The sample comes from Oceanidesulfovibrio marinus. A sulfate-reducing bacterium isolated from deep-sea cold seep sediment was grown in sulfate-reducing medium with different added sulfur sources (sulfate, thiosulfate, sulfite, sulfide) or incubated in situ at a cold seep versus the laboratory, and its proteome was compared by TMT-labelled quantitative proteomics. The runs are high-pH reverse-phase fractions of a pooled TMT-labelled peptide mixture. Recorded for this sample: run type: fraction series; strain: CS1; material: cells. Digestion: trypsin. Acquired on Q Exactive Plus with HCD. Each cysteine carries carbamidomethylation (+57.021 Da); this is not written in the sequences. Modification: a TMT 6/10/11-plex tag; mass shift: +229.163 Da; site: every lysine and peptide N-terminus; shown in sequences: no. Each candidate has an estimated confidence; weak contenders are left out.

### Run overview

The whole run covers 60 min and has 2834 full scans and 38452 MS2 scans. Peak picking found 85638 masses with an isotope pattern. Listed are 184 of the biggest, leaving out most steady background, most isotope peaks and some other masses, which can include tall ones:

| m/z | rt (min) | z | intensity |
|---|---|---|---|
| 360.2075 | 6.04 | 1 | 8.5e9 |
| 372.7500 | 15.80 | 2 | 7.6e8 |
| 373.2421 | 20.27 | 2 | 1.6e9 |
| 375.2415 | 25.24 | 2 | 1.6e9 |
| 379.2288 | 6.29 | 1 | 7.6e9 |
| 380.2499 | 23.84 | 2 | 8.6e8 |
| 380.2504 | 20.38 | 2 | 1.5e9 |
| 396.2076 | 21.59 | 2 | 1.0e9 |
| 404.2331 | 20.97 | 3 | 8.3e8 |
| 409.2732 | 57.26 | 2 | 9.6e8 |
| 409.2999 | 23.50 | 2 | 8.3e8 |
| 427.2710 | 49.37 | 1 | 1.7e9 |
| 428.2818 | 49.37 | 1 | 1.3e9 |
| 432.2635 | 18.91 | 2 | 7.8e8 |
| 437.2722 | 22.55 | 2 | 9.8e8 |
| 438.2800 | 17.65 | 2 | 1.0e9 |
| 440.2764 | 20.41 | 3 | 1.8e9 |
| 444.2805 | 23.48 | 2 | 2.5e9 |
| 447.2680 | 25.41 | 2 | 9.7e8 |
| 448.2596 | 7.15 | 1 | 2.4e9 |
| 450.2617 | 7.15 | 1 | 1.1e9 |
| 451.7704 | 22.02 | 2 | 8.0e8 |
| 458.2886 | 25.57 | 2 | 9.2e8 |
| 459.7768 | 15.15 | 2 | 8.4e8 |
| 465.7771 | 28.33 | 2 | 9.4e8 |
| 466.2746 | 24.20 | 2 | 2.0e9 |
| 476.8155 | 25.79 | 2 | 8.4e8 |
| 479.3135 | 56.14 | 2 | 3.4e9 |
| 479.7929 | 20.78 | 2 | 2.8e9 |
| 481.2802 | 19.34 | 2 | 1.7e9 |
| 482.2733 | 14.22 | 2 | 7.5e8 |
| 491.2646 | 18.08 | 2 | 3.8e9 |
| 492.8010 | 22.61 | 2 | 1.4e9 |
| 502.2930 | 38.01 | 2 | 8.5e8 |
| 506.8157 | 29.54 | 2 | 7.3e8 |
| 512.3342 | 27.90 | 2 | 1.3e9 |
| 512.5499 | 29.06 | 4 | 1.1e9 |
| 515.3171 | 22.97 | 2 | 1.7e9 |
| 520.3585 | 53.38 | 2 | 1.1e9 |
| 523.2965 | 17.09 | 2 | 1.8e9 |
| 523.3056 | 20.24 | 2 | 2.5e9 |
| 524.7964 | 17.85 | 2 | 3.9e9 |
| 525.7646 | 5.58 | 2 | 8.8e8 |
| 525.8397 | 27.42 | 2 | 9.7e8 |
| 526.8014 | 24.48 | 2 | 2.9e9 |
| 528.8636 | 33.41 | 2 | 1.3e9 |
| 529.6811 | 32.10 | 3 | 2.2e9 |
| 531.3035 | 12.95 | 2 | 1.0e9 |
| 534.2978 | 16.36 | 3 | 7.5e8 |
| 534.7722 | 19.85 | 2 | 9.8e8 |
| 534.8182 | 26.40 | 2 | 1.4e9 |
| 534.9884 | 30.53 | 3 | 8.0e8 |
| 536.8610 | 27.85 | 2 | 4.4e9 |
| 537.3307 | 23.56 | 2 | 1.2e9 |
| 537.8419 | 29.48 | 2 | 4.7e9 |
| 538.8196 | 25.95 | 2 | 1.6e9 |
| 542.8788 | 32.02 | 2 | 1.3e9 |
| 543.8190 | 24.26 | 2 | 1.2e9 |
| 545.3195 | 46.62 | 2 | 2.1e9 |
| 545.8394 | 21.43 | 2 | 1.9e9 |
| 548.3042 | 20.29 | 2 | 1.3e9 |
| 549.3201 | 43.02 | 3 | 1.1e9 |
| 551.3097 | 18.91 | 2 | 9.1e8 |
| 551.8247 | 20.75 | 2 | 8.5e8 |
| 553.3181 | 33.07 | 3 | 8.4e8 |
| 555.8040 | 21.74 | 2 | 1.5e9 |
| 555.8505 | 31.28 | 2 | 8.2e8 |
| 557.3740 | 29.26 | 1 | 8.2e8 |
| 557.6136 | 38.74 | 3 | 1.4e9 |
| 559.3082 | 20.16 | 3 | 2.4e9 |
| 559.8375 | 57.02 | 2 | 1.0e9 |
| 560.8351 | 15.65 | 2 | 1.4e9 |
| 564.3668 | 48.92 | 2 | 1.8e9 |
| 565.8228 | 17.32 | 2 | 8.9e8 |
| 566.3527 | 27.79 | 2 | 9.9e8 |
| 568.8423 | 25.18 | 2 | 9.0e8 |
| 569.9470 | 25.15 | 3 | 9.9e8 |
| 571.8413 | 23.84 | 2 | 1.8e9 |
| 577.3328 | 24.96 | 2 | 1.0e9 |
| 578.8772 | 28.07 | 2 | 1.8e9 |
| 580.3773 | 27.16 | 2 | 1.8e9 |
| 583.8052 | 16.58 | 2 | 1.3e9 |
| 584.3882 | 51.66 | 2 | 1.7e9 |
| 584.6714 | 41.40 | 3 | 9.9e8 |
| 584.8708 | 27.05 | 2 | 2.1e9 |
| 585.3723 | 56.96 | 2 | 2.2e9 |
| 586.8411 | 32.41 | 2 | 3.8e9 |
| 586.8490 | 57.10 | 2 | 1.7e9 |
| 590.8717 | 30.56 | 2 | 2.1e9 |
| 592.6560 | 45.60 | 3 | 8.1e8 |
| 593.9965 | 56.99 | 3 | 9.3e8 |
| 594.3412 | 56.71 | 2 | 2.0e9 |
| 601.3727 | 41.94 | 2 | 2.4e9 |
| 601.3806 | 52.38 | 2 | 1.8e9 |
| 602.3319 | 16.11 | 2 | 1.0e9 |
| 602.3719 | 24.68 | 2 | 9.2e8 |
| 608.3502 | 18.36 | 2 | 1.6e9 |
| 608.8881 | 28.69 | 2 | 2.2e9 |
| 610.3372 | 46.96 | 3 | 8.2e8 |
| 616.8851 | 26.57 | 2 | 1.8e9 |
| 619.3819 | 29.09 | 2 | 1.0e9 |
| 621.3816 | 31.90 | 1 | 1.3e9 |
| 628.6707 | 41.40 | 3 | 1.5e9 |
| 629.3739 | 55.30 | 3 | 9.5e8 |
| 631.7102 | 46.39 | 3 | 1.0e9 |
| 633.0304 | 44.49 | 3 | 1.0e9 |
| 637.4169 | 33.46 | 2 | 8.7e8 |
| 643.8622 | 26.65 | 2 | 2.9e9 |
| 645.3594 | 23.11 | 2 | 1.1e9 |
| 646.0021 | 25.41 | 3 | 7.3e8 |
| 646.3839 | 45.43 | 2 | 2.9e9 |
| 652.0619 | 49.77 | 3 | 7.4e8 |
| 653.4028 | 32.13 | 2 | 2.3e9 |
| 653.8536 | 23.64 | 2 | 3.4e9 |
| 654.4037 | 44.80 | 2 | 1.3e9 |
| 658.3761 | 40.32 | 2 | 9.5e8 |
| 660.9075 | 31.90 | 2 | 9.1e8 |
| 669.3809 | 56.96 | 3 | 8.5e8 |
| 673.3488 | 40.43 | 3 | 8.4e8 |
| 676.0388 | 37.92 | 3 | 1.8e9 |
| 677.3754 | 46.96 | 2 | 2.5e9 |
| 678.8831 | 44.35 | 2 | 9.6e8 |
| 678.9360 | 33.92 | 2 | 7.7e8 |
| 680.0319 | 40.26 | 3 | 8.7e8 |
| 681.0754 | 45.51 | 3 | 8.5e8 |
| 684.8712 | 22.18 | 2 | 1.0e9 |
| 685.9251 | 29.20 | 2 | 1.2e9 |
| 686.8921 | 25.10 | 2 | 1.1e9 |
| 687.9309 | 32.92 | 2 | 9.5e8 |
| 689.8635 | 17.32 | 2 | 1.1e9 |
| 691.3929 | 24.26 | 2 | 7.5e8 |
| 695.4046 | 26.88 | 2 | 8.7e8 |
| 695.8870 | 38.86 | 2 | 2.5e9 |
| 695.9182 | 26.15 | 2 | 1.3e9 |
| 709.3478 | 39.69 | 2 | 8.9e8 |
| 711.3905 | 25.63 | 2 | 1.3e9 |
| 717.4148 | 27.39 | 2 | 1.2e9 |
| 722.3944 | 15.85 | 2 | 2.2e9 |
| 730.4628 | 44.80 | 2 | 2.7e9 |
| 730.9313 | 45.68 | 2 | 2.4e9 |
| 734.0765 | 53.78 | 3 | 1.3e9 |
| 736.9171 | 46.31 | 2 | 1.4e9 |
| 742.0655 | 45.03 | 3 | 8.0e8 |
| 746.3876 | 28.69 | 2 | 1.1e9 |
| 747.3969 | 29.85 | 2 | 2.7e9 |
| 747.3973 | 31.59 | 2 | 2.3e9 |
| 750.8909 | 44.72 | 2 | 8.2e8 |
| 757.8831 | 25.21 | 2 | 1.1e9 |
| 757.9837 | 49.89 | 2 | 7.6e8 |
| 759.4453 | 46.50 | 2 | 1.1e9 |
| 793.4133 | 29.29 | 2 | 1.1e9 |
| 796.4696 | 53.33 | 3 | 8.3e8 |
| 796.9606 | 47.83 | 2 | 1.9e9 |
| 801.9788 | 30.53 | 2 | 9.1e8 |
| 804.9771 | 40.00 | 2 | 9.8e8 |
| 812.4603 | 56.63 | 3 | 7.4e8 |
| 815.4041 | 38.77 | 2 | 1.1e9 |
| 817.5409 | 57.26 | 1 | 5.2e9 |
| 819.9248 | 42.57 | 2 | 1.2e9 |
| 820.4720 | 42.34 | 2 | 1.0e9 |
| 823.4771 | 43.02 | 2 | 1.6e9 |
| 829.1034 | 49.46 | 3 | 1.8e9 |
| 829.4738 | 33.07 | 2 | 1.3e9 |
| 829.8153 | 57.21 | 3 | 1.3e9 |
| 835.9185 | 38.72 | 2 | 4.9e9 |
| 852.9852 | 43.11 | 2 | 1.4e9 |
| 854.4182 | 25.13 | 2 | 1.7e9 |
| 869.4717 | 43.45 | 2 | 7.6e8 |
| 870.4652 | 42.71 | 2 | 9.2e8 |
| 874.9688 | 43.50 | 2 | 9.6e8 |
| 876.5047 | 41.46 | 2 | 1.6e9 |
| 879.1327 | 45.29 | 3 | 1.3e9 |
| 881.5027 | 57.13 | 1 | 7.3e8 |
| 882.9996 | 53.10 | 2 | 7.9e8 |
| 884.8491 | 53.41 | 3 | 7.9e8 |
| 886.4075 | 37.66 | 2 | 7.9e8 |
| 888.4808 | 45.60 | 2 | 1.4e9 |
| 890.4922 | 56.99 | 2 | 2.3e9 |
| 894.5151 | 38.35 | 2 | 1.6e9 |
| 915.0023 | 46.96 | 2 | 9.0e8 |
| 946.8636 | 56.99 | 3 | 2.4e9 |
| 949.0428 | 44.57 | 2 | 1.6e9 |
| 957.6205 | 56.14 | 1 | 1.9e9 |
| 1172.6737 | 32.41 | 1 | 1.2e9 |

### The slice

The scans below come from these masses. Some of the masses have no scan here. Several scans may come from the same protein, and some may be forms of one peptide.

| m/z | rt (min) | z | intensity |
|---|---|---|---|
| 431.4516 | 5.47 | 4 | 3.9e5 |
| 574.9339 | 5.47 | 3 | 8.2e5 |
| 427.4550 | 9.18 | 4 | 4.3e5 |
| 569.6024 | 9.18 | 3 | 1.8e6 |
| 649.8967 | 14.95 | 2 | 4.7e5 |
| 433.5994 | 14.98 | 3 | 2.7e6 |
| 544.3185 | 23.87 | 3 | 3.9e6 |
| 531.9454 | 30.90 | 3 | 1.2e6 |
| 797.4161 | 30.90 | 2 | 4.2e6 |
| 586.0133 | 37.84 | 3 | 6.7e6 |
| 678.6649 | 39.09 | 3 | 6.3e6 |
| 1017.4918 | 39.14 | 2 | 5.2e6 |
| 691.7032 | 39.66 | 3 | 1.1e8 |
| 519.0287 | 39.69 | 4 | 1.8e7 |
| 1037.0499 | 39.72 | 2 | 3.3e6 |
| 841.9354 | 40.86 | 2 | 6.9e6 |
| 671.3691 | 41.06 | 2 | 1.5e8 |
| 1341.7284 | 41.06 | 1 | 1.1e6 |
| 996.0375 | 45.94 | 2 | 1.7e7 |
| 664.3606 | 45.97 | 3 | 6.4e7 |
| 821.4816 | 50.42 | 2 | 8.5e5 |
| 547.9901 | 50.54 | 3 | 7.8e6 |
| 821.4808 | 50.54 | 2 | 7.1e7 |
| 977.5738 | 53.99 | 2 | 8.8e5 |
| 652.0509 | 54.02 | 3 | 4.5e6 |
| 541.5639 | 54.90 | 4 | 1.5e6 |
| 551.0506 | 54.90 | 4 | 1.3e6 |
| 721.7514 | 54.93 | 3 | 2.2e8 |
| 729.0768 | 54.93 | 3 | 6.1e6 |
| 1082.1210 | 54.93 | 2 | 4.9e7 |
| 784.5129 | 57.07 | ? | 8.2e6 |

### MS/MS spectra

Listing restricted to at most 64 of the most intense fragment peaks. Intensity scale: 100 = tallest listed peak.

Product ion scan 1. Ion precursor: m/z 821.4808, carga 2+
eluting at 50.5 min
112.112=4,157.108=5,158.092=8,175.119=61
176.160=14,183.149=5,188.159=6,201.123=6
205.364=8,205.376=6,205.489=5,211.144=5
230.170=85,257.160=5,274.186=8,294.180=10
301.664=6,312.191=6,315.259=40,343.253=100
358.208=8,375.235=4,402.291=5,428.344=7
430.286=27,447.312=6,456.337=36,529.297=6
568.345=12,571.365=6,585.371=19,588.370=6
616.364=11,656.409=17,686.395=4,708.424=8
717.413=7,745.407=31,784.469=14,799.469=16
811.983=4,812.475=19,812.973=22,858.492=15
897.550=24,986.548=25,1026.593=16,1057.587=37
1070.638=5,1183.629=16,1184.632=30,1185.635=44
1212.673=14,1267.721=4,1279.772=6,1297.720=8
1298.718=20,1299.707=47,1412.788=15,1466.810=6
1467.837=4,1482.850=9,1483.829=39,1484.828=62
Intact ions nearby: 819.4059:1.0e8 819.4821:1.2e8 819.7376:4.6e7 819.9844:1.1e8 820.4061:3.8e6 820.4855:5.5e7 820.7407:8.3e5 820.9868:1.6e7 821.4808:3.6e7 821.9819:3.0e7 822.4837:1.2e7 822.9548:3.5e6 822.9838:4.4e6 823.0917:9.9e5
Hits: {"LSWELQAPLTVR": "99%"}
From: Hydroxylamine oxidoreductase (E8L03_19655, A0ABX6NL64)
Fragment assignments: y1-H2O = 157.108, y1-NH3 = 158.092, y1 = 175.119, internal-PL-CO = 183.149, internal-TV = 201.123, internal-PL = 211.144, tag ion = 230.170, y2-NH3 = 257.160, y2 = 274.186, internal-PLT-H2O = 294.180, internal-PLT = 312.191, a1 = 315.259, b1 = 343.253, y3-NH3 = 358.208, y3 = 375.235, a2 = 402.291, b2 = 430.286, y5-NH3 = 568.345, y5 = 585.371, a3 = 588.370, b3 = 616.364, y6 = 656.409, a4 = 717.413, b4 = 745.407, y7 = 784.469, precursor-H2O^2 = 812.475, precursor-NH3^2 = 812.973, b5 = 858.492, y8 = 897.550, b6 = 986.548, y9 = 1026.593, b7 = 1057.587, y10 = 1212.673, b9 = 1267.721, y11 = 1299.707, b11 = 1467.837

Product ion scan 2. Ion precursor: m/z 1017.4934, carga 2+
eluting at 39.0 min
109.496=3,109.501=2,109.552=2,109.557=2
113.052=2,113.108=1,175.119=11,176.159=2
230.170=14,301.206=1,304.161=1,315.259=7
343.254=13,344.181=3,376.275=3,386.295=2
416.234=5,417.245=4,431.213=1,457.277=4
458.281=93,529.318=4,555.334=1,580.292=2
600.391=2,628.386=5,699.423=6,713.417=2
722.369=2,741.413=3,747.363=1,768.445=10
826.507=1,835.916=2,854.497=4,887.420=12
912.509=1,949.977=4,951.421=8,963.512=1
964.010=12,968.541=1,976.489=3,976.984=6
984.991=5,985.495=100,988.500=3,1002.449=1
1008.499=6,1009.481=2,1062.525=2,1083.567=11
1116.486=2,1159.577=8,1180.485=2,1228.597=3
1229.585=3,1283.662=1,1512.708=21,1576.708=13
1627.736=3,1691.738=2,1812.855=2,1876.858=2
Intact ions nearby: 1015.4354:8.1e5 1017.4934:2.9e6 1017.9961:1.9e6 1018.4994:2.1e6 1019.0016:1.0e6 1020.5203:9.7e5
Hits: {"IDPWLNDGM(+15.99)NSEIER": "99%"}
From: Hydroxylamine oxidoreductase (E8L03_19655, A0ABX6NL64)
Fragment assignments: y1 = 175.119, tag ion = 230.170, y2 = 304.161, a1 = 315.259, b1 = 343.254, y3 = 417.245, b2 = 458.281, b3 = 555.334, a4 = 713.417, b4 = 741.413, y6 = 747.363, a5 = 826.507, b5 = 854.497, y8-CH4SO = 887.420, y8 = 951.421, b6 = 968.541, precursor-CH4SO^2 = 985.495, y9-CH4SO = 1002.449, b7 = 1083.567, y10-CH4SO = 1116.486, y10 = 1180.485, y13-CH4SO = 1512.708, y13 = 1576.708, y14-CH4SO = 1627.736, y14 = 1691.738

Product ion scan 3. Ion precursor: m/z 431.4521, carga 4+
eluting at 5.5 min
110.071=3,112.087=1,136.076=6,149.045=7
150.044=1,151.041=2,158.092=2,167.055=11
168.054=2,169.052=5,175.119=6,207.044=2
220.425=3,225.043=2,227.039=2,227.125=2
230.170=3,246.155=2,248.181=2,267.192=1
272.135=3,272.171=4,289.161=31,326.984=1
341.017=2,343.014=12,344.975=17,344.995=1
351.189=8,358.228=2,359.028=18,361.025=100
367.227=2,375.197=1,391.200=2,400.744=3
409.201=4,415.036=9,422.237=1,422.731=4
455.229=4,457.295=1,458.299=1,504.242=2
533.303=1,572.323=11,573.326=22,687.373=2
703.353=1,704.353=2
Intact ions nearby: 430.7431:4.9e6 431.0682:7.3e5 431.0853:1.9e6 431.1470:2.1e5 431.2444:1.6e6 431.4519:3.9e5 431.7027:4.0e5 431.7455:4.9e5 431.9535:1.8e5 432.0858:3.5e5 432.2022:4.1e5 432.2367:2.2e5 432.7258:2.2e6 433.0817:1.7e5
Hits: {"HHYNQYM(+15.99)EEAR": "90%"}
From: Hydroxylamine oxidoreductase (E8L03_19655, A0ABX6NL64)
Fragment assignments: immonium H = 110.071, immonium R-NH3 = 112.087, immonium Y = 136.076, y1-NH3 = 158.092, y1 = 175.119, tag ion = 230.170, y2 = 246.155, b1 = 367.227, y3 = 375.197, b4^2 = 391.200, b5^2 = 455.229, y4 = 504.242

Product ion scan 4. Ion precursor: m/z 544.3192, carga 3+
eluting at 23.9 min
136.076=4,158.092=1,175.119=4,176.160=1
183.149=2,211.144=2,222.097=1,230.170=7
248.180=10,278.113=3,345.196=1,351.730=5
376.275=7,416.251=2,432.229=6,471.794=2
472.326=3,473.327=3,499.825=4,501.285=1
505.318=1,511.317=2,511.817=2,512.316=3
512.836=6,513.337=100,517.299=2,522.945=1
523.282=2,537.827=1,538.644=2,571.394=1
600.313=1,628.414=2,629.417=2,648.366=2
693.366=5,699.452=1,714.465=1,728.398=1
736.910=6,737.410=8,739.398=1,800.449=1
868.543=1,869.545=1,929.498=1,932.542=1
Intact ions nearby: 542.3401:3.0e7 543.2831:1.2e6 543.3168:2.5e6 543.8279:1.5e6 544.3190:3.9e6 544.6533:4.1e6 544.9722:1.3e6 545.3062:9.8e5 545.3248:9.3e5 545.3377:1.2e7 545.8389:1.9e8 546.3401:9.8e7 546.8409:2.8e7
Hits: {"KDEYNFK": "25%", "another sequence or form": "75%"}
From: Hydroxylamine oxidoreductase (E8L03_19655, A0ABX6NL64), if the peptide is right
Fragment assignments: immonium Y = 136.076, tag ion = 230.170, b2^2 = 351.730, y1 = 376.275, b3^2 = 416.251, precursor-NH3^3 = 538.644, y4 = 800.449, y5 = 929.498

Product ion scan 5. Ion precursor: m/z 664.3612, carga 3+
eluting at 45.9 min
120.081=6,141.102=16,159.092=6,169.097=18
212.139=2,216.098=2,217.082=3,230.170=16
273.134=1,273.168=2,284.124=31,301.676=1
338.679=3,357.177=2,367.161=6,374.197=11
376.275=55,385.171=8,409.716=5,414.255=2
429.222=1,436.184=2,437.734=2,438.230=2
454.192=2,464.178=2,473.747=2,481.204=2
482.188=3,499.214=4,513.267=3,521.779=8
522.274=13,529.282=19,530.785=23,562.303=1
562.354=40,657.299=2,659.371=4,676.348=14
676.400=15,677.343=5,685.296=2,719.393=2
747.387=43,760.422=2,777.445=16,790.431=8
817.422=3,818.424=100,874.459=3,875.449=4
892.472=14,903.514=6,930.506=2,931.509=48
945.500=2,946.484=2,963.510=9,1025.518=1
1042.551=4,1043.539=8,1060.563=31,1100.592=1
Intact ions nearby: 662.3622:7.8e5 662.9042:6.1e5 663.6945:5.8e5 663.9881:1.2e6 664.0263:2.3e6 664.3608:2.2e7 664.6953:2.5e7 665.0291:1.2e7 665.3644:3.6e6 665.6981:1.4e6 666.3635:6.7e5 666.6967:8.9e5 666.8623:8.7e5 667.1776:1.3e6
Hits: {"PSDFAALPADTNWK": "99%"}
From: Hydroxylamine oxidoreductase (E8L03_19655, A0ABX6NL64)
Fragment assignments: immonium F = 120.081, internal-PA-CO = 141.102, immonium W = 159.092, internal-PA = 169.097, internal-TN = 216.098, internal-DT = 217.082, tag ion = 230.170, y2-NH3^2 = 273.168, internal-PAD = 284.124, y1 = 376.275, internal-PADT = 385.171, b2 = 414.255, y5-H2O^2 = 437.734, y5-NH3^2 = 438.230, y6-NH3^2 = 473.747, internal-PADTN = 499.214, y7-H2O^2 = 521.779, y7-NH3^2 = 522.274, b3 = 529.282, y7^2 = 530.785, y2 = 562.354, y3-NH3 = 659.371, b4 = 676.348, y3 = 676.400, internal-PADTNW = 685.296, a5 = 719.393, b5 = 747.387, y4-NH3 = 760.422, y4 = 777.445, a6 = 790.431, b6 = 818.424, y5-H2O = 874.459, y5-NH3 = 875.449, y5 = 892.472, a7 = 903.514, b7 = 931.509, y6-H2O = 945.500, y6-NH3 = 946.484, y6 = 963.510, y7-H2O = 1042.551, y7-NH3 = 1043.539, y7 = 1060.563

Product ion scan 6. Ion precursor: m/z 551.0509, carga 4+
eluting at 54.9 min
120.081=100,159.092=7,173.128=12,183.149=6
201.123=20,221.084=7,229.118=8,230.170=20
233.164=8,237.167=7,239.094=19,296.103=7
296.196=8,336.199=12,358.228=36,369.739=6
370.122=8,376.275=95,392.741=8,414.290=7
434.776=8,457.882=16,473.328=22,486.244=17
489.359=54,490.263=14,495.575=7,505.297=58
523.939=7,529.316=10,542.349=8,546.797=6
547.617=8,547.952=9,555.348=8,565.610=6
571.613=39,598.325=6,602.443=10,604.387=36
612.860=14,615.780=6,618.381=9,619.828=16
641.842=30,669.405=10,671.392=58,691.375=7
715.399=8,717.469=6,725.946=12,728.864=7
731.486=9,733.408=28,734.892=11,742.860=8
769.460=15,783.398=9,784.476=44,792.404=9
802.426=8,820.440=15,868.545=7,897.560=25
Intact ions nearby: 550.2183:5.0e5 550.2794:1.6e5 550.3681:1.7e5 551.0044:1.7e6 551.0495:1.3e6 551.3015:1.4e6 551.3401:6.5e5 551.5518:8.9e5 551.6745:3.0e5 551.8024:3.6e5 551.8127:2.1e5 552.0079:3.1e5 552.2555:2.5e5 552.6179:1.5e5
Hits: {"QFLDSVSTEPLLDIK and a calcium ion in place of two protons (+37.947 Da), position not fixed by the fragments": "90%"}
From: HlyD family efflux transporter periplasmic adaptor subunit (DQK91_13225, A0A6P1ZES9)
Fragment assignments: immonium F = 120.081, internal-LD-CO = 201.123, internal-LD = 229.118, tag ion = 230.170, b1 = 358.228, y1 = 376.275, y2 = 489.359, b2 = 505.297, precursor-NH3^4 = 546.797, y8^2 = 598.325, y3 = 604.387, b3 = 618.381, y9^2 = 641.842, y10^2 = 691.375, b4-H2O = 715.399, y4 = 717.469, b4 = 733.408, y11^2 = 734.892, y12-H2O^2 = 783.398, y12^2 = 792.404, b5-H2O = 802.426, b5 = 820.440

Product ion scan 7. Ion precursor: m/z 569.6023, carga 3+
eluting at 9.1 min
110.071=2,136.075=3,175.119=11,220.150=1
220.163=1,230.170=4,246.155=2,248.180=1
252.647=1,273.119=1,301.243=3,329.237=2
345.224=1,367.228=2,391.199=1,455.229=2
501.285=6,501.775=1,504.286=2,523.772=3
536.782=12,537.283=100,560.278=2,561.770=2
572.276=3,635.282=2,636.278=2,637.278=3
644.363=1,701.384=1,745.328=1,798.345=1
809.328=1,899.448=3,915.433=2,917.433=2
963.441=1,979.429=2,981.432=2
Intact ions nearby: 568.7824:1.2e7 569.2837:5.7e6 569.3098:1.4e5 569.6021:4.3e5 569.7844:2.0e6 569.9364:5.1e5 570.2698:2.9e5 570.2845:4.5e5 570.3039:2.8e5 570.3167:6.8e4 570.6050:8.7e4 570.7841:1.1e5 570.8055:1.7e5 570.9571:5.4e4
Compared with scan 3, this peptide measures about 15.99 Da lighter. Shared peaks include scan 3's b1, b4^2, b5^2, y1 and y2.
Hits: {"HHYNQYMEEAR": "90%"}
From: Hydroxylamine oxidoreductase (E8L03_19655, A0ABX6NL64)
Fragment assignments: immonium H = 110.071, immonium Y = 136.075, y1 = 175.119, tag ion = 230.170, y2 = 246.155, b2^2 = 252.647, b1 = 367.228, b4^2 = 391.199, b5^2 = 455.229, b2 = 504.286, y5 = 635.282, y6 = 798.345

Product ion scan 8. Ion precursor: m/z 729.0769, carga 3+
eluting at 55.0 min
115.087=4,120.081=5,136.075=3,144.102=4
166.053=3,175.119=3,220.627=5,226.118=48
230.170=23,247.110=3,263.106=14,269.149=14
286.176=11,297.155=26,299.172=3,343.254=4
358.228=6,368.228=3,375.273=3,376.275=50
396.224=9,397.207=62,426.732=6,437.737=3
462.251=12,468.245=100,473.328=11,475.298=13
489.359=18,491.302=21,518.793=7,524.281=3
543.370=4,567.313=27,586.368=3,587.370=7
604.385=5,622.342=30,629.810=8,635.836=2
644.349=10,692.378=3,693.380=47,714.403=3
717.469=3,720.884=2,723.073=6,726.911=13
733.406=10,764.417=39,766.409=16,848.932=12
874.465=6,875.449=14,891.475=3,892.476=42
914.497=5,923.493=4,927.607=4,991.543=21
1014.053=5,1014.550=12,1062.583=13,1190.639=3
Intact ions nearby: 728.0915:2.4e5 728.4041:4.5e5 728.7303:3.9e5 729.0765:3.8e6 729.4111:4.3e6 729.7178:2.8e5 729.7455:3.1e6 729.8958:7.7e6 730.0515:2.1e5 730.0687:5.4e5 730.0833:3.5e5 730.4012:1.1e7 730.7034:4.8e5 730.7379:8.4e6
Relative to scan 6, the neutral mass is about 15.97 Da lighter. Shared peaks include scan 6's b1, b4, y1, y2, y3 and y4. Shifted by that mass, divided by the ion's charge: scan 6's y11^2 to 726.911.
Hits: {"QFLDSVSTEPLLDIK + a sodium ion in place of a proton (+21.982 Da) (site open)": "90%"}
From: HlyD family efflux transporter periplasmic adaptor subunit (DQK91_13225, A0A6P1ZES9)
Fragment assignments: immonium F = 120.081, tag ion = 230.170, b1 = 358.228, y1 = 376.275, y2 = 489.359, y3 = 604.385, y4 = 717.469, precursor-H2O^3 = 723.073, y11^2 = 726.911, b4 = 733.406, y14^2 = 914.497, y6 = 927.607

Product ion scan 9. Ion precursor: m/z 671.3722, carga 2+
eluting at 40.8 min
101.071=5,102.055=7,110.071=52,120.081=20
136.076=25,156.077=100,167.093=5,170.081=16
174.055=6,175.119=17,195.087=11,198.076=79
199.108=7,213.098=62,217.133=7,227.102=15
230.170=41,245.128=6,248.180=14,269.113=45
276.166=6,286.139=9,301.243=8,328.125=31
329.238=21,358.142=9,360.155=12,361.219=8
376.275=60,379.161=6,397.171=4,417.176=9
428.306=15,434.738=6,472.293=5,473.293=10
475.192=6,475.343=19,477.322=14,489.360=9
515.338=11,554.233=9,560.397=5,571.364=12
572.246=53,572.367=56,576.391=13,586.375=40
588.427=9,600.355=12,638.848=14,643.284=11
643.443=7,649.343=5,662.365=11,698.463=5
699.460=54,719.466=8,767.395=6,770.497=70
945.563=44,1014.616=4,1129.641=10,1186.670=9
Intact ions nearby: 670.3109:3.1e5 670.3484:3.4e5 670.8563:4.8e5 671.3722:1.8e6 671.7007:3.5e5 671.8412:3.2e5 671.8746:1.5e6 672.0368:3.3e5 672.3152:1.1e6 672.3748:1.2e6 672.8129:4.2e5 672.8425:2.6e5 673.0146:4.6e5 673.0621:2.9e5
Hits: {"VVSAIAPFDGH": "99%"}
From: HlyD family efflux transporter periplasmic adaptor subunit (DQK91_13225, A0A6P1ZES9)
Fragment assignments: immonium H = 110.071, immonium F = 120.081, y1 = 156.077, y2-H2O = 195.087, y2 = 213.098, internal-PF-CO = 217.133, tag ion = 230.170, internal-PF = 245.128, a1 = 301.243, y3 = 328.125, b1 = 329.238, internal-PFD = 360.155, internal-PFDG = 417.176, b2 = 428.306, y4 = 475.192, b3 = 515.338, y5-H2O = 554.233, y5 = 572.246, b4 = 586.375, y6 = 643.284, precursor-H2O^2 = 662.365, b5 = 699.460, b6 = 770.497, b8 = 1014.616, b9 = 1129.641, b10 = 1186.670

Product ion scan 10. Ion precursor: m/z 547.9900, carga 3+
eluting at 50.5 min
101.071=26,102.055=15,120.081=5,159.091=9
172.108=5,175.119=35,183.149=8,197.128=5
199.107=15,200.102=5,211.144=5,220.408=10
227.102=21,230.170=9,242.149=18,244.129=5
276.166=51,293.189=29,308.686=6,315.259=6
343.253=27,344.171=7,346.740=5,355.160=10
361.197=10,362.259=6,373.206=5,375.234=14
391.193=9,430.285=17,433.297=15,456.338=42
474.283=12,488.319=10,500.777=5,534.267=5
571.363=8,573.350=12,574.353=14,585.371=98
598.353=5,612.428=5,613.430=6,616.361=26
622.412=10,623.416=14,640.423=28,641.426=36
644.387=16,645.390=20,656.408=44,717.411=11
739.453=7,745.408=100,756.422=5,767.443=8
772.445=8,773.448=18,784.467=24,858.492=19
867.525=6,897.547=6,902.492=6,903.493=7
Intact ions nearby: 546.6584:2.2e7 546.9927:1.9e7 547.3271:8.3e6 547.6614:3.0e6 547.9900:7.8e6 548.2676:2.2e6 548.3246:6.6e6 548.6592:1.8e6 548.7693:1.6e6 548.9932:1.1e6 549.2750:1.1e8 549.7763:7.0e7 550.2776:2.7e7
The same neutral mass as scan 1, at another charge and at about the same time. Shared peaks include scan 1's b4, b5, y1, y3, y5, y6, y7 and y8.
Hits: {"LSWELQAPLTVR": "99%"}
From: Hydroxylamine oxidoreductase (E8L03_19655, A0ABX6NL64)
Fragment assignments: immonium Q = 101.071, immonium E = 102.055, immonium W = 159.091, internal-QA-CO = 172.108, y1 = 175.119, internal-PL-CO = 183.149, internal-QA = 200.102, internal-PL = 211.144, tag ion = 230.170, internal-LQ = 242.149, y5^2 = 293.189, a1 = 315.259, b1 = 343.253, y3 = 375.234, b2 = 430.285, y4 = 488.319, y5 = 585.371, b3-H2O = 598.353, b3 = 616.361, y6 = 656.408, a4 = 717.411, b4 = 745.408, y7-NH3 = 767.443, y7 = 784.467, b5 = 858.492, y8 = 897.547

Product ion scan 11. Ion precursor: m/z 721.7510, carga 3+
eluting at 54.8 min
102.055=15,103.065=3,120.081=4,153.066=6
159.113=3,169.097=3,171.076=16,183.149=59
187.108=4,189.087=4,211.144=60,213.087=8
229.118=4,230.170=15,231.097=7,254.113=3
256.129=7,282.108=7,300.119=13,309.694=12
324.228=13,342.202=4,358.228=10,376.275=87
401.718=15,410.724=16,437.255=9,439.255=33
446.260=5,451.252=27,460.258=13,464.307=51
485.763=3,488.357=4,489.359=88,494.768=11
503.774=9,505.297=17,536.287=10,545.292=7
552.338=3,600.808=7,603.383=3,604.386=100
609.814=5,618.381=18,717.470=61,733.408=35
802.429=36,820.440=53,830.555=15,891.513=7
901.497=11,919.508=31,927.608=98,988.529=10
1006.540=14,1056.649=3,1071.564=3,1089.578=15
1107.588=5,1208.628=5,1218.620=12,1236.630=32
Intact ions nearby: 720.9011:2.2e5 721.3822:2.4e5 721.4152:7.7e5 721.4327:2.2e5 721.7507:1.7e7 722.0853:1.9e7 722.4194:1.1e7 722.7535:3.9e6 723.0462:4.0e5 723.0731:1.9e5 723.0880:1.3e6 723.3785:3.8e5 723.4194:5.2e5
Against scan 8, this peptide measures about 21.98 Da lighter. The peaks in common include that scan's b1, b4, y1, y2, y3, y4 and y6.
Hits: {"QFLDSVSTEPLLDIK": "99%"}
From: HlyD family efflux transporter periplasmic adaptor subunit (DQK91_13225, A0A6P1ZES9)
Fragment assignments: immonium E = 102.055, immonium F = 120.081, internal-SV-CO = 159.113, internal-SV-H2O = 169.097, internal-ST-H2O = 171.076, internal-PL-CO = 183.149, internal-SV = 187.108, internal-ST = 189.087, internal-PL = 211.144, internal-TE-H2O = 213.087, internal-LD = 229.118, tag ion = 230.170, internal-TE = 231.097, internal-PLL = 324.228, internal-LLD = 342.202, b1 = 358.228, y1 = 376.275, internal-PLLD = 439.255, y6^2 = 464.307, y2 = 489.359, b2 = 505.297, internal-PLLDI = 552.338, y3 = 604.386, b3 = 618.381, y4 = 717.470, b4 = 733.408, b5-H2O = 802.429, b5 = 820.440, y5 = 830.555, a6 = 891.513, b6-H2O = 901.497, b6 = 919.508, y6 = 927.608, b7-H2O = 988.529, b7 = 1006.540, y7 = 1056.649, b8-H2O = 1089.578, b8 = 1107.588, a9 = 1208.628, b9-H2O = 1218.620, b9 = 1236.630

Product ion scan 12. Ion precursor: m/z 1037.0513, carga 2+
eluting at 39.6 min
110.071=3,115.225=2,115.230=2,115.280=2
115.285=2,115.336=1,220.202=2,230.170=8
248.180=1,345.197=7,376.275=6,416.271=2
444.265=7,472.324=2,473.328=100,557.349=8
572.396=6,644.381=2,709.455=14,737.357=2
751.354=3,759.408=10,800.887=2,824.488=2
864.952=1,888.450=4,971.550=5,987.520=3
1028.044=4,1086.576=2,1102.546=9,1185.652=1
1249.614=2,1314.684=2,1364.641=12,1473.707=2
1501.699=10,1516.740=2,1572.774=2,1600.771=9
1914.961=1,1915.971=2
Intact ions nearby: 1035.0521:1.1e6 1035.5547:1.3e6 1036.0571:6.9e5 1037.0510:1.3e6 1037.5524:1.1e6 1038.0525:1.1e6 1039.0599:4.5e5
Hits: {"DVLSDEVDFDHVPK": "99%"}
From: HlyD family efflux transporter periplasmic adaptor subunit (DQK91_13225, A0A6P1ZES9)
Fragment assignments: immonium H = 110.071, tag ion = 230.170, b1 = 345.197, y1 = 376.275, a2 = 416.271, b2 = 444.265, y2 = 473.328, b3 = 557.349, y3 = 572.396, b4 = 644.381, y4 = 709.455, b11^2 = 751.354, b5 = 759.408, b12^2 = 800.887, y5 = 824.488, y13^2 = 864.952, b6 = 888.450, y6 = 971.550, b7 = 987.520, precursor-H2O^2 = 1028.044, y7 = 1086.576, b8 = 1102.546, y8 = 1185.652, b9 = 1249.614, y9 = 1314.684, b10 = 1364.641, a11 = 1473.707, b11 = 1501.699, y11 = 1516.740, a12 = 1572.774, b12 = 1600.771

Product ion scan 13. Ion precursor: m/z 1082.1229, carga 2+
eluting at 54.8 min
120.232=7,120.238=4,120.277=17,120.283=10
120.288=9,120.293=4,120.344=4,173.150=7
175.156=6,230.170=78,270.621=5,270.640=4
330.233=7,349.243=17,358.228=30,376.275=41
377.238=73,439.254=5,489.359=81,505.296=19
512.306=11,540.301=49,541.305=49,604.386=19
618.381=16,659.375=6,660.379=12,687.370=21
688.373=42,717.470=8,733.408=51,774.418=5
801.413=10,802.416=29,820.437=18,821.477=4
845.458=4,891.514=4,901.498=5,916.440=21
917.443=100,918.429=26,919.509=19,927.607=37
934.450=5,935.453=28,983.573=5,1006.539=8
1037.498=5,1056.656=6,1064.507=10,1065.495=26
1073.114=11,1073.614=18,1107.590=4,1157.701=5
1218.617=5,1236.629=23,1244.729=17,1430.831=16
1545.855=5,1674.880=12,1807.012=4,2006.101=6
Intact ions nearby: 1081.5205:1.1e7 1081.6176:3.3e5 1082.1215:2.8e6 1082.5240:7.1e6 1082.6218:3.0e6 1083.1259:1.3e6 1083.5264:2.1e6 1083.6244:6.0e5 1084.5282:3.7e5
The same neutral mass as scan 11, at another charge and at about the same time. Recurring here: that scan's b8, b9, y1, y2, y3, y4, y6 and y7.
Hits: {"QFLDSVSTEPLLDIK": "99%"}
From: HlyD family efflux transporter periplasmic adaptor subunit (DQK91_13225, A0A6P1ZES9)
Fragment assignments: tag ion = 230.170, a1 = 330.233, b1 = 358.228, y1 = 376.275, internal-PLLD = 439.254, y2 = 489.359, b2 = 505.296, y3 = 604.386, b3 = 618.381, y4 = 717.470, b4 = 733.408, b5 = 820.437, a6 = 891.514, b6-H2O = 901.498, b6 = 919.509, y6 = 927.607, b7 = 1006.539, y7 = 1056.656, precursor-H2O^2 = 1073.114, precursor-NH3^2 = 1073.614, b8 = 1107.590, y8 = 1157.701, b9-H2O = 1218.617, b9 = 1236.629, y9 = 1244.729, y11 = 1430.831, y12 = 1545.855, b13 = 1674.880

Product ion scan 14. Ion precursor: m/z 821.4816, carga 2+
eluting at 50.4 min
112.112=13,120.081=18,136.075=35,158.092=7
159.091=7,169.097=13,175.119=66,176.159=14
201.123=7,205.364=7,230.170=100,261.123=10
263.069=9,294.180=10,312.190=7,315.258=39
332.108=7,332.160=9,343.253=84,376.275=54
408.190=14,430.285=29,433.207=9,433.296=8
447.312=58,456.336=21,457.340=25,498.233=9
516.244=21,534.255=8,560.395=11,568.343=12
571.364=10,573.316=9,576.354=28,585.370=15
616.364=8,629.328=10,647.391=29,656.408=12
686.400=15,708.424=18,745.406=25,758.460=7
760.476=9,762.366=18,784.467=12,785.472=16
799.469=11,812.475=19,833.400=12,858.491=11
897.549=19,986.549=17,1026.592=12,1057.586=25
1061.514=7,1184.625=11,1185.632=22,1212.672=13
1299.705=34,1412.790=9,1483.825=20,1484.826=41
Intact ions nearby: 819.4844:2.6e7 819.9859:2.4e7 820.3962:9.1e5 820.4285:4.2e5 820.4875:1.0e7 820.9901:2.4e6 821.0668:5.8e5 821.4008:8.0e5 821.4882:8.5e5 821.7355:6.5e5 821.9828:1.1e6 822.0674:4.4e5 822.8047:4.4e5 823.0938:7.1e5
Same neutral mass as scan 10, in a different charge state and at about the same time. The peaks in common include that scan's b3, b4, b5, y1, y5, y6, y7 and y8.
Hits: {"LSWELQAPLTVR": "99%"}
From: Hydroxylamine oxidoreductase (E8L03_19655, A0ABX6NL64)
Fragment assignments: y1-NH3 = 158.092, immonium W = 159.091, y1 = 175.119, tag ion = 230.170, internal-PLT-H2O = 294.180, internal-PLT = 312.190, a1 = 315.258, b1 = 343.253, b2 = 430.285, internal-SWEL = 516.244, y5-NH3 = 568.343, y5 = 585.370, b3 = 616.364, y6 = 656.408, b4 = 745.406, y7 = 784.467, precursor-H2O^2 = 812.475, b5 = 858.491, y8 = 897.549, b6 = 986.549, y9 = 1026.592, b7 = 1057.586, y10 = 1212.672, y11 = 1299.705

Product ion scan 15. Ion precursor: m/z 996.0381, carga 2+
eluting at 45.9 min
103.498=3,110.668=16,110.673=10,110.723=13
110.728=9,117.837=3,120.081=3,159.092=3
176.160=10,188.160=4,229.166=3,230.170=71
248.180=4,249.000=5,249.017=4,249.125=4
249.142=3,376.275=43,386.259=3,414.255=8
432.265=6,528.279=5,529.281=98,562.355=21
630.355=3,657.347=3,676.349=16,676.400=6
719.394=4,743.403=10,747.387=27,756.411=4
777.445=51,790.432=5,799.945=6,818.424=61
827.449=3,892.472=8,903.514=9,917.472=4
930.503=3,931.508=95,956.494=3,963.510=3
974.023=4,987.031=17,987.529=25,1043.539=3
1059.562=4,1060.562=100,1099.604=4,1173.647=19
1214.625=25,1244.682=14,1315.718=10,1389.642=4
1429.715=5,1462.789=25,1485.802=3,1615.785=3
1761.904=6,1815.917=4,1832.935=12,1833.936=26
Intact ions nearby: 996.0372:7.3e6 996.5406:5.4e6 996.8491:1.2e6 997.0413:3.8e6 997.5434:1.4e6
The same neutral mass as scan 5, in a different charge state and at about the same time. The peaks in common include that scan's b7, y1, y2, y3, y4, y5, y6 and y7.
Hits: {"PSDFAALPADTNWK": "99%"}
From: Hydroxylamine oxidoreductase (E8L03_19655, A0ABX6NL64)
Fragment assignments: immonium F = 120.081, immonium W = 159.092, tag ion = 230.170, y1 = 376.275, a2 = 386.259, b2 = 414.255, b3 = 529.281, y2 = 562.355, b4 = 676.349, y3 = 676.400, a5 = 719.394, b5 = 747.387, y4 = 777.445, a6 = 790.432, b6 = 818.424, y5 = 892.472, a7 = 903.514, b7 = 931.508, y6 = 963.510, precursor-H2O^2 = 987.031, precursor-NH3^2 = 987.529, y7-NH3 = 1043.539, y7 = 1060.562, b9 = 1099.604, y8 = 1173.647, b10 = 1214.625, y9 = 1244.682, y10 = 1315.718, b12 = 1429.715, y11 = 1462.789, b13 = 1615.785

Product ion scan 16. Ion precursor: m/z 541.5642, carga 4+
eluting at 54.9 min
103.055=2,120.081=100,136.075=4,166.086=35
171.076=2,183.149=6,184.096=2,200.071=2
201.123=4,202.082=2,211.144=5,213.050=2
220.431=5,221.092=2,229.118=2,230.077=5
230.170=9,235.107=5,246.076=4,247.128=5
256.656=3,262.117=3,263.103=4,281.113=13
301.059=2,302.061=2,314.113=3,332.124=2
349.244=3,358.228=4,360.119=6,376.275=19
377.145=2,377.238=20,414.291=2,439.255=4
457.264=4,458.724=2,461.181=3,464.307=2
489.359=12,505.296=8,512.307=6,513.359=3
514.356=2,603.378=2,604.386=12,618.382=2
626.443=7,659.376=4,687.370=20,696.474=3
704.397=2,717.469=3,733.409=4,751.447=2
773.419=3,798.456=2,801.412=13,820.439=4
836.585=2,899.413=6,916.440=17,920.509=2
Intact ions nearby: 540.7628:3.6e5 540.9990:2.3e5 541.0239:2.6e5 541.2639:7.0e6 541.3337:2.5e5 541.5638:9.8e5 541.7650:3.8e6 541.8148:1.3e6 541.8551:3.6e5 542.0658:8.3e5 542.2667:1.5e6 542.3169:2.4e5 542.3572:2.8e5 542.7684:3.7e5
The same neutral mass as scan 11, at another charge and at about the same time. The peaks in common include scan 11's b3, b4, b5, y1, y2, y3, y4 and y6^2.
Hits: {"QFLDSVSTEPLLDIK": "99%"}
From: HlyD family efflux transporter periplasmic adaptor subunit (DQK91_13225, A0A6P1ZES9)
Fragment assignments: immonium F = 120.081, tag ion = 230.170, b1 = 358.228, y1 = 376.275, internal-PLLD = 439.255, y6^2 = 464.307, y2 = 489.359, b2 = 505.296, y3 = 604.386, b3 = 618.382, y4 = 717.469, b4 = 733.409, b5 = 820.439

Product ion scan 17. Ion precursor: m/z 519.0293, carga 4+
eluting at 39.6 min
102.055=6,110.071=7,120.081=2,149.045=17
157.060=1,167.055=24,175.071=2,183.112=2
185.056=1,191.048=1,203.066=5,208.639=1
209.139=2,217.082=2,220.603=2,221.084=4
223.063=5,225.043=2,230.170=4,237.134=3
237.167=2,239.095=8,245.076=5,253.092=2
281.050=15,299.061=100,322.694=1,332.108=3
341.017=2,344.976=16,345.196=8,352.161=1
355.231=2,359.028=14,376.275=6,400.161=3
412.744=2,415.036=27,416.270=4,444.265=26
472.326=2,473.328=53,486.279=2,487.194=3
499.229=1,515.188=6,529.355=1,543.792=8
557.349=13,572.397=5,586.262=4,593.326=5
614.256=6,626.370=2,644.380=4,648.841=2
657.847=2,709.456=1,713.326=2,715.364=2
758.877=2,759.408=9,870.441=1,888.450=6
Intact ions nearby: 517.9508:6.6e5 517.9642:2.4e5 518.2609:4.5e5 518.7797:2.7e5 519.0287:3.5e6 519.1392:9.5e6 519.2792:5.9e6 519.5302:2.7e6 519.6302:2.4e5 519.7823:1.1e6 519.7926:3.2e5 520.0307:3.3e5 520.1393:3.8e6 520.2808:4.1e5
Same neutral mass as scan 12, at another charge and at about the same time. The peaks in common include that scan's b3, b4, b5, b6, y1, y2, y3 and y4.
Hits: {"DVLSDEVDFDHVPK": "99%"}
From: HlyD family efflux transporter periplasmic adaptor subunit (DQK91_13225, A0A6P1ZES9)
Fragment assignments: immonium E = 102.055, immonium H = 110.071, immonium F = 120.081, tag ion = 230.170, y2^2 = 237.167, internal-SDE = 332.108, b1 = 345.196, internal-DHV = 352.161, y4^2 = 355.231, y1 = 376.275, internal-FDH = 400.161, y5^2 = 412.744, a2 = 416.270, b2 = 444.265, y2 = 473.328, y6^2 = 486.279, internal-FDHV = 499.229, internal-DFDH = 515.188, a3 = 529.355, y7^2 = 543.792, b3 = 557.349, y3 = 572.397, y8^2 = 593.326, b4-H2O = 626.370, b4 = 644.380, y9-H2O^2 = 648.841, y9^2 = 657.847, y4 = 709.456, y10^2 = 715.364, y11^2 = 758.877, b5 = 759.408, b6-H2O = 870.441, b6 = 888.450

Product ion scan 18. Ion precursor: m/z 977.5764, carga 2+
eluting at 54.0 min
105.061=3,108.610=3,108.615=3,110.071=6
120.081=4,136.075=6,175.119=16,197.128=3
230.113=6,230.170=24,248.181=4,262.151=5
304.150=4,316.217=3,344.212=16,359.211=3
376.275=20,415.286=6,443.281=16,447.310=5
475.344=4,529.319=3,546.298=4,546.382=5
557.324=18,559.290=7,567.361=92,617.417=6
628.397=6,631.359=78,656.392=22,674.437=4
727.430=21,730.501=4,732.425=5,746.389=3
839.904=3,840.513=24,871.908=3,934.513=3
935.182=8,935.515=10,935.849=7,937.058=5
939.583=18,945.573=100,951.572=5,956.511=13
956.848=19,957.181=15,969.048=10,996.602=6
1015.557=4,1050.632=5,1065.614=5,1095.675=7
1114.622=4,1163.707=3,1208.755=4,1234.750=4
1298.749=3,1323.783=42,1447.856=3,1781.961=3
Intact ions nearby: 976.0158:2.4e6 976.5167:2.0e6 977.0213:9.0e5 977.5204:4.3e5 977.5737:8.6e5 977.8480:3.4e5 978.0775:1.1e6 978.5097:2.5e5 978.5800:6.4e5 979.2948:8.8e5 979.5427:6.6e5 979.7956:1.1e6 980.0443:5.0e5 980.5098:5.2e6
Hits: {"NVNVAIVGVLDPM(+15.99)VIR": "99%"}
From: HlyD family efflux transporter periplasmic adaptor subunit (DQK91_13225, A0A6P1ZES9)
Fragment assignments: y1 = 175.119, tag ion = 230.170, a1 = 316.217, b1 = 344.212, a2 = 415.286, b2 = 443.281, b3 = 557.324, y5-CH4SO = 567.361, a4 = 628.397, y5 = 631.359, b4 = 656.392, b5 = 727.430, y6 = 746.389, b6 = 840.513, b7 = 939.583, precursor-CH4SO^2 = 945.573, b8 = 996.602, y9 = 1015.557, y10-CH4SO = 1050.632, b9 = 1095.675, y10 = 1114.622, y11-CH4SO = 1163.707, b10 = 1208.755, y12-CH4SO = 1234.750, y12 = 1298.749, b11 = 1323.783, y14-CH4SO = 1447.856

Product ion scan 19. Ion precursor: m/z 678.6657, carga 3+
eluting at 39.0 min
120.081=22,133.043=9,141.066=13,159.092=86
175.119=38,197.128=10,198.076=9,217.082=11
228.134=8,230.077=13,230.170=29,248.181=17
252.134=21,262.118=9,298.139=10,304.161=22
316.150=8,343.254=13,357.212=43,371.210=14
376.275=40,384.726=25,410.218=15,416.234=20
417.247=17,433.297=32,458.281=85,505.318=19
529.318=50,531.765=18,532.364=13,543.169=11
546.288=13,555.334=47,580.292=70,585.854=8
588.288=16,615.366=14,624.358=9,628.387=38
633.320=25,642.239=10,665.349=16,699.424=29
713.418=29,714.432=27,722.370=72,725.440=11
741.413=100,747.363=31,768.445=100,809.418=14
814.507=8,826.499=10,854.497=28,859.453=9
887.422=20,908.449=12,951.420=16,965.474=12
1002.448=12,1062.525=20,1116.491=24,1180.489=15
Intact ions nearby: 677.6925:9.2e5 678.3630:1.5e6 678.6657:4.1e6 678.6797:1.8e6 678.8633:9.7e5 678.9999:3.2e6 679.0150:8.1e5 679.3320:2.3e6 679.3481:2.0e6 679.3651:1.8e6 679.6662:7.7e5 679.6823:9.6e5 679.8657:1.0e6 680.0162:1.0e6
The same neutral mass as scan 2, at another charge and at about the same time. Recurring here: that scan's b4, b5, y1, y2, y3, y6, y8 and y10.
Hits: {"IDPWLNDGM(+15.99)NSEIER": "99%"}
From: Hydroxylamine oxidoreductase (E8L03_19655, A0ABX6NL64)
Fragment assignments: immonium W = 159.092, y1 = 175.119, tag ion = 230.170, y2 = 304.161, b1 = 343.254, y3 = 417.247, b2 = 458.281, y4 = 546.288, b3 = 555.334, y5 = 633.320, a4 = 713.418, b4 = 741.413, y6 = 747.363, a5 = 826.499, b5 = 854.497, y8-CH4SO = 887.422, y8 = 951.420, y9-CH4SO = 1002.448, y10-CH4SO = 1116.491, y10 = 1180.489

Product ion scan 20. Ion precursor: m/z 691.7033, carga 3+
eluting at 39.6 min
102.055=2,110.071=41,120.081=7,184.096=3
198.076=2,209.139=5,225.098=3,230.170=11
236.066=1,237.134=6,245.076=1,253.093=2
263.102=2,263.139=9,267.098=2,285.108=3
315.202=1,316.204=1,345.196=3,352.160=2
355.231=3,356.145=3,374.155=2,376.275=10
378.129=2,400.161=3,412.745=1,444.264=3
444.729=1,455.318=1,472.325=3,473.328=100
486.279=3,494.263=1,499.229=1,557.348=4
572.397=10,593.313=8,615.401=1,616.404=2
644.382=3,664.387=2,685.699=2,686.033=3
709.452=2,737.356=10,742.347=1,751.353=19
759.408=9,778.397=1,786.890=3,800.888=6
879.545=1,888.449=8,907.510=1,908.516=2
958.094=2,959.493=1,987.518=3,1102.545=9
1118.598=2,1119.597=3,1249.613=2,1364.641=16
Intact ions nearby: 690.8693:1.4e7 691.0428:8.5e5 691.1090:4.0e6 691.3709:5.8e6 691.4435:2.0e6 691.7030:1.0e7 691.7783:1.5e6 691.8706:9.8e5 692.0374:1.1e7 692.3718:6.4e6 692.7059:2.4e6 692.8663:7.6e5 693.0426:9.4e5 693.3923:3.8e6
Same neutral mass as scan 17, in a different charge state and at about the same time. The peaks in common include that scan's b6, y1, y2, y3, y4, y4^2, y5^2 and y6^2.
Hits: {"DVLSDEVDFDHVPK": "99%"}
From: HlyD family efflux transporter periplasmic adaptor subunit (DQK91_13225, A0A6P1ZES9)
Fragment assignments: immonium E = 102.055, immonium H = 110.071, immonium F = 120.081, internal-HV-CO = 209.139, internal-DH-CO = 225.098, tag ion = 230.170, internal-HV = 237.134, internal-DE = 245.076, internal-DH = 253.093, internal-DF = 263.102, b1 = 345.196, internal-DHV = 352.160, y4^2 = 355.231, y1 = 376.275, internal-DFD = 378.129, internal-FDH = 400.161, y5^2 = 412.745, b2 = 444.264, y2-H2O = 455.318, y2 = 473.328, y6^2 = 486.279, internal-FDHV = 499.229, b3 = 557.348, y3 = 572.397, b4 = 644.382, precursor-H2O^3 = 685.699, precursor-H2O^3 isotope = 686.033, y4 = 709.452, b11-H2O^2 = 742.347, b11^2 = 751.353, b5 = 759.408, b12^2 = 800.888, b6 = 888.449, b7 = 987.518, b8 = 1102.545, b9 = 1249.613, b10 = 1364.641

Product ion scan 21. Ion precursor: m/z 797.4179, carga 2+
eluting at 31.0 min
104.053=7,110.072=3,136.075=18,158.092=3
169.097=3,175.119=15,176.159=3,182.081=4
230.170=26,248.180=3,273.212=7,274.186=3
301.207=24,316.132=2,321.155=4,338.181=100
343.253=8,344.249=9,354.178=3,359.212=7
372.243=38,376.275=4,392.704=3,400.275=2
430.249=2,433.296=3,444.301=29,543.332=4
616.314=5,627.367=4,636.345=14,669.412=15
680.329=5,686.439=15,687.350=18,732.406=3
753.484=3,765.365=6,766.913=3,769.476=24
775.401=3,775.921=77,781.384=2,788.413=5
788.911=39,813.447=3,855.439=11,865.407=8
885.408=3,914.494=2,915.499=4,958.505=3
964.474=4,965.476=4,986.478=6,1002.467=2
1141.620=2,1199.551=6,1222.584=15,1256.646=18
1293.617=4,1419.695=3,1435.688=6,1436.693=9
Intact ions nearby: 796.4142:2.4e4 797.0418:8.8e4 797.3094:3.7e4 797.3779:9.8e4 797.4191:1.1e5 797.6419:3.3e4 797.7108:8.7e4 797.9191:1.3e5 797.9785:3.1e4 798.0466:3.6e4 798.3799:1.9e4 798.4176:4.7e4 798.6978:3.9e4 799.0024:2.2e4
Hits: {"AAPGTWTAGVDYR": "99%"}
From: Hydroxylamine oxidoreductase (E8L03_19655, A0ABX6NL64)
Fragment assignments: immonium Y = 136.075, y1-NH3 = 158.092, internal-AP = 169.097, y1 = 175.119, tag ion = 230.170, a1 = 273.212, b1 = 301.207, y2-NH3 = 321.155, y2 = 338.181, a2 = 344.249, b2 = 372.243, b5 = 627.367, y6 = 680.329, y7 = 781.384, precursor-H2O^2 = 788.413, b6 = 813.447, b7 = 914.494, b10 = 1141.620, y11 = 1222.584, b11 = 1256.646, y12 = 1293.617, b12 = 1419.695

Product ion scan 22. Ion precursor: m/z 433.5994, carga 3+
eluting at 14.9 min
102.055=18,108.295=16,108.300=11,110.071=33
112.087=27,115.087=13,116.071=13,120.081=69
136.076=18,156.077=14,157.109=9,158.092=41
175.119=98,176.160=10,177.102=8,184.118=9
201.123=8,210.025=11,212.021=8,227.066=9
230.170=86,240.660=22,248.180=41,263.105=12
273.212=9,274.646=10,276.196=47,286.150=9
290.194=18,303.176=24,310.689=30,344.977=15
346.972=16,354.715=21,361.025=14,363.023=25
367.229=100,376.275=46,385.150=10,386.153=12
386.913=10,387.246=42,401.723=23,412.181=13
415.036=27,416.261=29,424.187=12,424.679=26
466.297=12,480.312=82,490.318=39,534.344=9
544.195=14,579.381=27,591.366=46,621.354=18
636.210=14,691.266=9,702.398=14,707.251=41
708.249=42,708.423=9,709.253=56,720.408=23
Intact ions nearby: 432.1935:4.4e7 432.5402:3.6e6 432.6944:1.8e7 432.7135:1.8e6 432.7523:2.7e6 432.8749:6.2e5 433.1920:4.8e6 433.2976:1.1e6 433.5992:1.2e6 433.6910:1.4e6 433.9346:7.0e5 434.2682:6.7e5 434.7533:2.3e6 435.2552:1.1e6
Hits: {"HLVETNK": "99%"}
From: Hydroxylamine oxidoreductase (E8L03_19655, A0ABX6NL64)
Fragment assignments: immonium E = 102.055, immonium H = 110.071, b1^2 = 184.118, tag ion = 230.170, b2^2 = 240.660, b3^2 = 290.194, b4^2 = 354.715, b1 = 367.229, y1 = 376.275, b2 = 480.312, y2 = 490.318, b3 = 579.381, y3 = 591.366, y4-H2O = 702.398, b4 = 708.423, y4 = 720.408

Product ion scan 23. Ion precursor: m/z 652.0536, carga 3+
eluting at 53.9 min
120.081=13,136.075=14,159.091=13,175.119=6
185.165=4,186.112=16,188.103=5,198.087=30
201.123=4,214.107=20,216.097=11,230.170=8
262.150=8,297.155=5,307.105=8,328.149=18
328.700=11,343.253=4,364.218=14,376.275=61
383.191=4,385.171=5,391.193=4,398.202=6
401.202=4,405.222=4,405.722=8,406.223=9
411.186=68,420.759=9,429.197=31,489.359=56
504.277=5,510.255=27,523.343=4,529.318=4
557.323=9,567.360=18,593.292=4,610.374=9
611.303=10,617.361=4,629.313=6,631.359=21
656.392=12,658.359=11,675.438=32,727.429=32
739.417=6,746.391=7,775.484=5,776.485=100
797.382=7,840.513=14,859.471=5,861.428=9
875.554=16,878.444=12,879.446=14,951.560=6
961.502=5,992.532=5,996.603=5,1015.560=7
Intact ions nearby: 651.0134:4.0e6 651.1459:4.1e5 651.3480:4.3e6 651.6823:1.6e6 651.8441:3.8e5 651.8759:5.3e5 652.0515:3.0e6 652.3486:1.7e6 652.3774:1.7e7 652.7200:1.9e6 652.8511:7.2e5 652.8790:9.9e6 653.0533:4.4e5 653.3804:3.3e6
Same neutral mass as scan 18, in a different charge state and at about the same time. Recurring here: that scan's b4, b5, b6, b8, y1, y5, y6 and y9.
Hits: {"NVNVAIVGVLDPM(+15.99)VIR": "90%"}
From: HlyD family efflux transporter periplasmic adaptor subunit (DQK91_13225, A0A6P1ZES9)
Fragment assignments: y1 = 175.119, tag ion = 230.170, b3 = 557.323, y5-CH4SO = 567.360, y5 = 631.359, b4 = 656.392, b5 = 727.429, y6 = 746.391, b6 = 840.513, y7 = 859.471, y9-CH4SO = 951.560, b8 = 996.603, y9 = 1015.560
Likely interfering peptide: EAVEYGLVDEILESR, charge 3, m/z 651.01; its peaks: y2 = 262.150, y3 = 391.193, y4 = 504.277, b3 = 529.318, y5 = 617.361, b4 = 658.359, y7 = 861.428, b6 = 878.444

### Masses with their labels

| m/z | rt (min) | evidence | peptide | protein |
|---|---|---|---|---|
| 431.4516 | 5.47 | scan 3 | HHYNQYM(+15.99)EEAR | Hydroxylamine oxidoreductase (A0ABX6NL64) |
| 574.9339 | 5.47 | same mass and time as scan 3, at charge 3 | HHYNQYM(+15.99)EEAR | Hydroxylamine oxidoreductase (A0ABX6NL64) |
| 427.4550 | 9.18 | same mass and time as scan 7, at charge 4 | HHYNQYMEEAR | Hydroxylamine oxidoreductase (A0ABX6NL64) |
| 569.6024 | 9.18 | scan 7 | HHYNQYMEEAR | Hydroxylamine oxidoreductase (A0ABX6NL64) |
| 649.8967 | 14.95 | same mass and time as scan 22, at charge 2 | HLVETNK | Hydroxylamine oxidoreductase (A0ABX6NL64) |
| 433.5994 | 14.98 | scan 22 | HLVETNK | Hydroxylamine oxidoreductase (A0ABX6NL64) |
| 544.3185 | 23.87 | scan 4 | KDEYNFK (only a guess) | Hydroxylamine oxidoreductase (A0ABX6NL64), if the peptide is right |
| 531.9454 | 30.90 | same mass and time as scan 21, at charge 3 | AAPGTWTAGVDYR | Hydroxylamine oxidoreductase (A0ABX6NL64) |
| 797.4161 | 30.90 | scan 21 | AAPGTWTAGVDYR | Hydroxylamine oxidoreductase (A0ABX6NL64) |
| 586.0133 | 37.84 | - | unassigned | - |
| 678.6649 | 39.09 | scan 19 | IDPWLNDGM(+15.99)NSEIER | Hydroxylamine oxidoreductase (A0ABX6NL64) |
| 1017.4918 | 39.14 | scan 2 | IDPWLNDGM(+15.99)NSEIER | Hydroxylamine oxidoreductase (A0ABX6NL64) |
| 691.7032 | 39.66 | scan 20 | DVLSDEVDFDHVPK | HlyD family efflux transporter periplasmic adaptor subunit (A0A6P1ZES9) |
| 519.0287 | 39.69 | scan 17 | DVLSDEVDFDHVPK | HlyD family efflux transporter periplasmic adaptor subunit (A0A6P1ZES9) |
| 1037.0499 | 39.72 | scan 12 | DVLSDEVDFDHVPK | HlyD family efflux transporter periplasmic adaptor subunit (A0A6P1ZES9) |
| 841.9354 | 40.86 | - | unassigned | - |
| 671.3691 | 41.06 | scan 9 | VVSAIAPFDGH | HlyD family efflux transporter periplasmic adaptor subunit (A0A6P1ZES9) |
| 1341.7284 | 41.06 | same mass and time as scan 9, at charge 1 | VVSAIAPFDGH | HlyD family efflux transporter periplasmic adaptor subunit (A0A6P1ZES9) |
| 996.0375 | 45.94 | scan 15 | PSDFAALPADTNWK | Hydroxylamine oxidoreductase (A0ABX6NL64) |
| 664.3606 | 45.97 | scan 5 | PSDFAALPADTNWK | Hydroxylamine oxidoreductase (A0ABX6NL64) |
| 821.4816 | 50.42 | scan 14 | LSWELQAPLTVR | Hydroxylamine oxidoreductase (A0ABX6NL64) |
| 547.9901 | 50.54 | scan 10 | LSWELQAPLTVR | Hydroxylamine oxidoreductase (A0ABX6NL64) |
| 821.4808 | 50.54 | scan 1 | LSWELQAPLTVR | Hydroxylamine oxidoreductase (A0ABX6NL64) |
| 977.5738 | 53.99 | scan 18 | NVNVAIVGVLDPM(+15.99)VIR | HlyD family efflux transporter periplasmic adaptor subunit (A0A6P1ZES9) |
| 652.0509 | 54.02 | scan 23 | NVNVAIVGVLDPM(+15.99)VIR | HlyD family efflux transporter periplasmic adaptor subunit (A0A6P1ZES9) |
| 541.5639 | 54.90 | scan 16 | QFLDSVSTEPLLDIK | HlyD family efflux transporter periplasmic adaptor subunit (A0A6P1ZES9) |
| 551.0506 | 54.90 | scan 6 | QFLDSVSTEPLLDIK and a calcium ion in place of two protons (+37.947 Da), position not fixed by the fragments | HlyD family efflux transporter periplasmic adaptor subunit (A0A6P1ZES9) |
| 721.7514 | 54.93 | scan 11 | QFLDSVSTEPLLDIK | HlyD family efflux transporter periplasmic adaptor subunit (A0A6P1ZES9) |
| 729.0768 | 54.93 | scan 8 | QFLDSVSTEPLLDIK and a sodium ion in place of a proton (+21.982 Da), position not fixed by the fragments | HlyD family efflux transporter periplasmic adaptor subunit (A0A6P1ZES9) |
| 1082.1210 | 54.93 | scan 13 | QFLDSVSTEPLLDIK | HlyD family efflux transporter periplasmic adaptor subunit (A0A6P1ZES9) |
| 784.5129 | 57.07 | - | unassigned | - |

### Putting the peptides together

- Scans 1, 2, 3, 5, 7, 10, 14, 15, 19, 21 and 22: 6 peptides of Hydroxylamine oxidoreductase (E8L03_19655, A0ABX6NL64). These scans cover residues 123-137, 234-246, 271-296 and 397-414 of its 440 residues. Scan 4 may belong here too.
- Scans 6, 8, 9, 11, 12, 13, 16, 17, 18, 20 and 23: 4 peptides of HlyD family efflux transporter periplasmic adaptor subunit (DQK91_13225, A0A6P1ZES9). These scans cover residues 151-165, 236-260 and 277-292 of its 368 residues.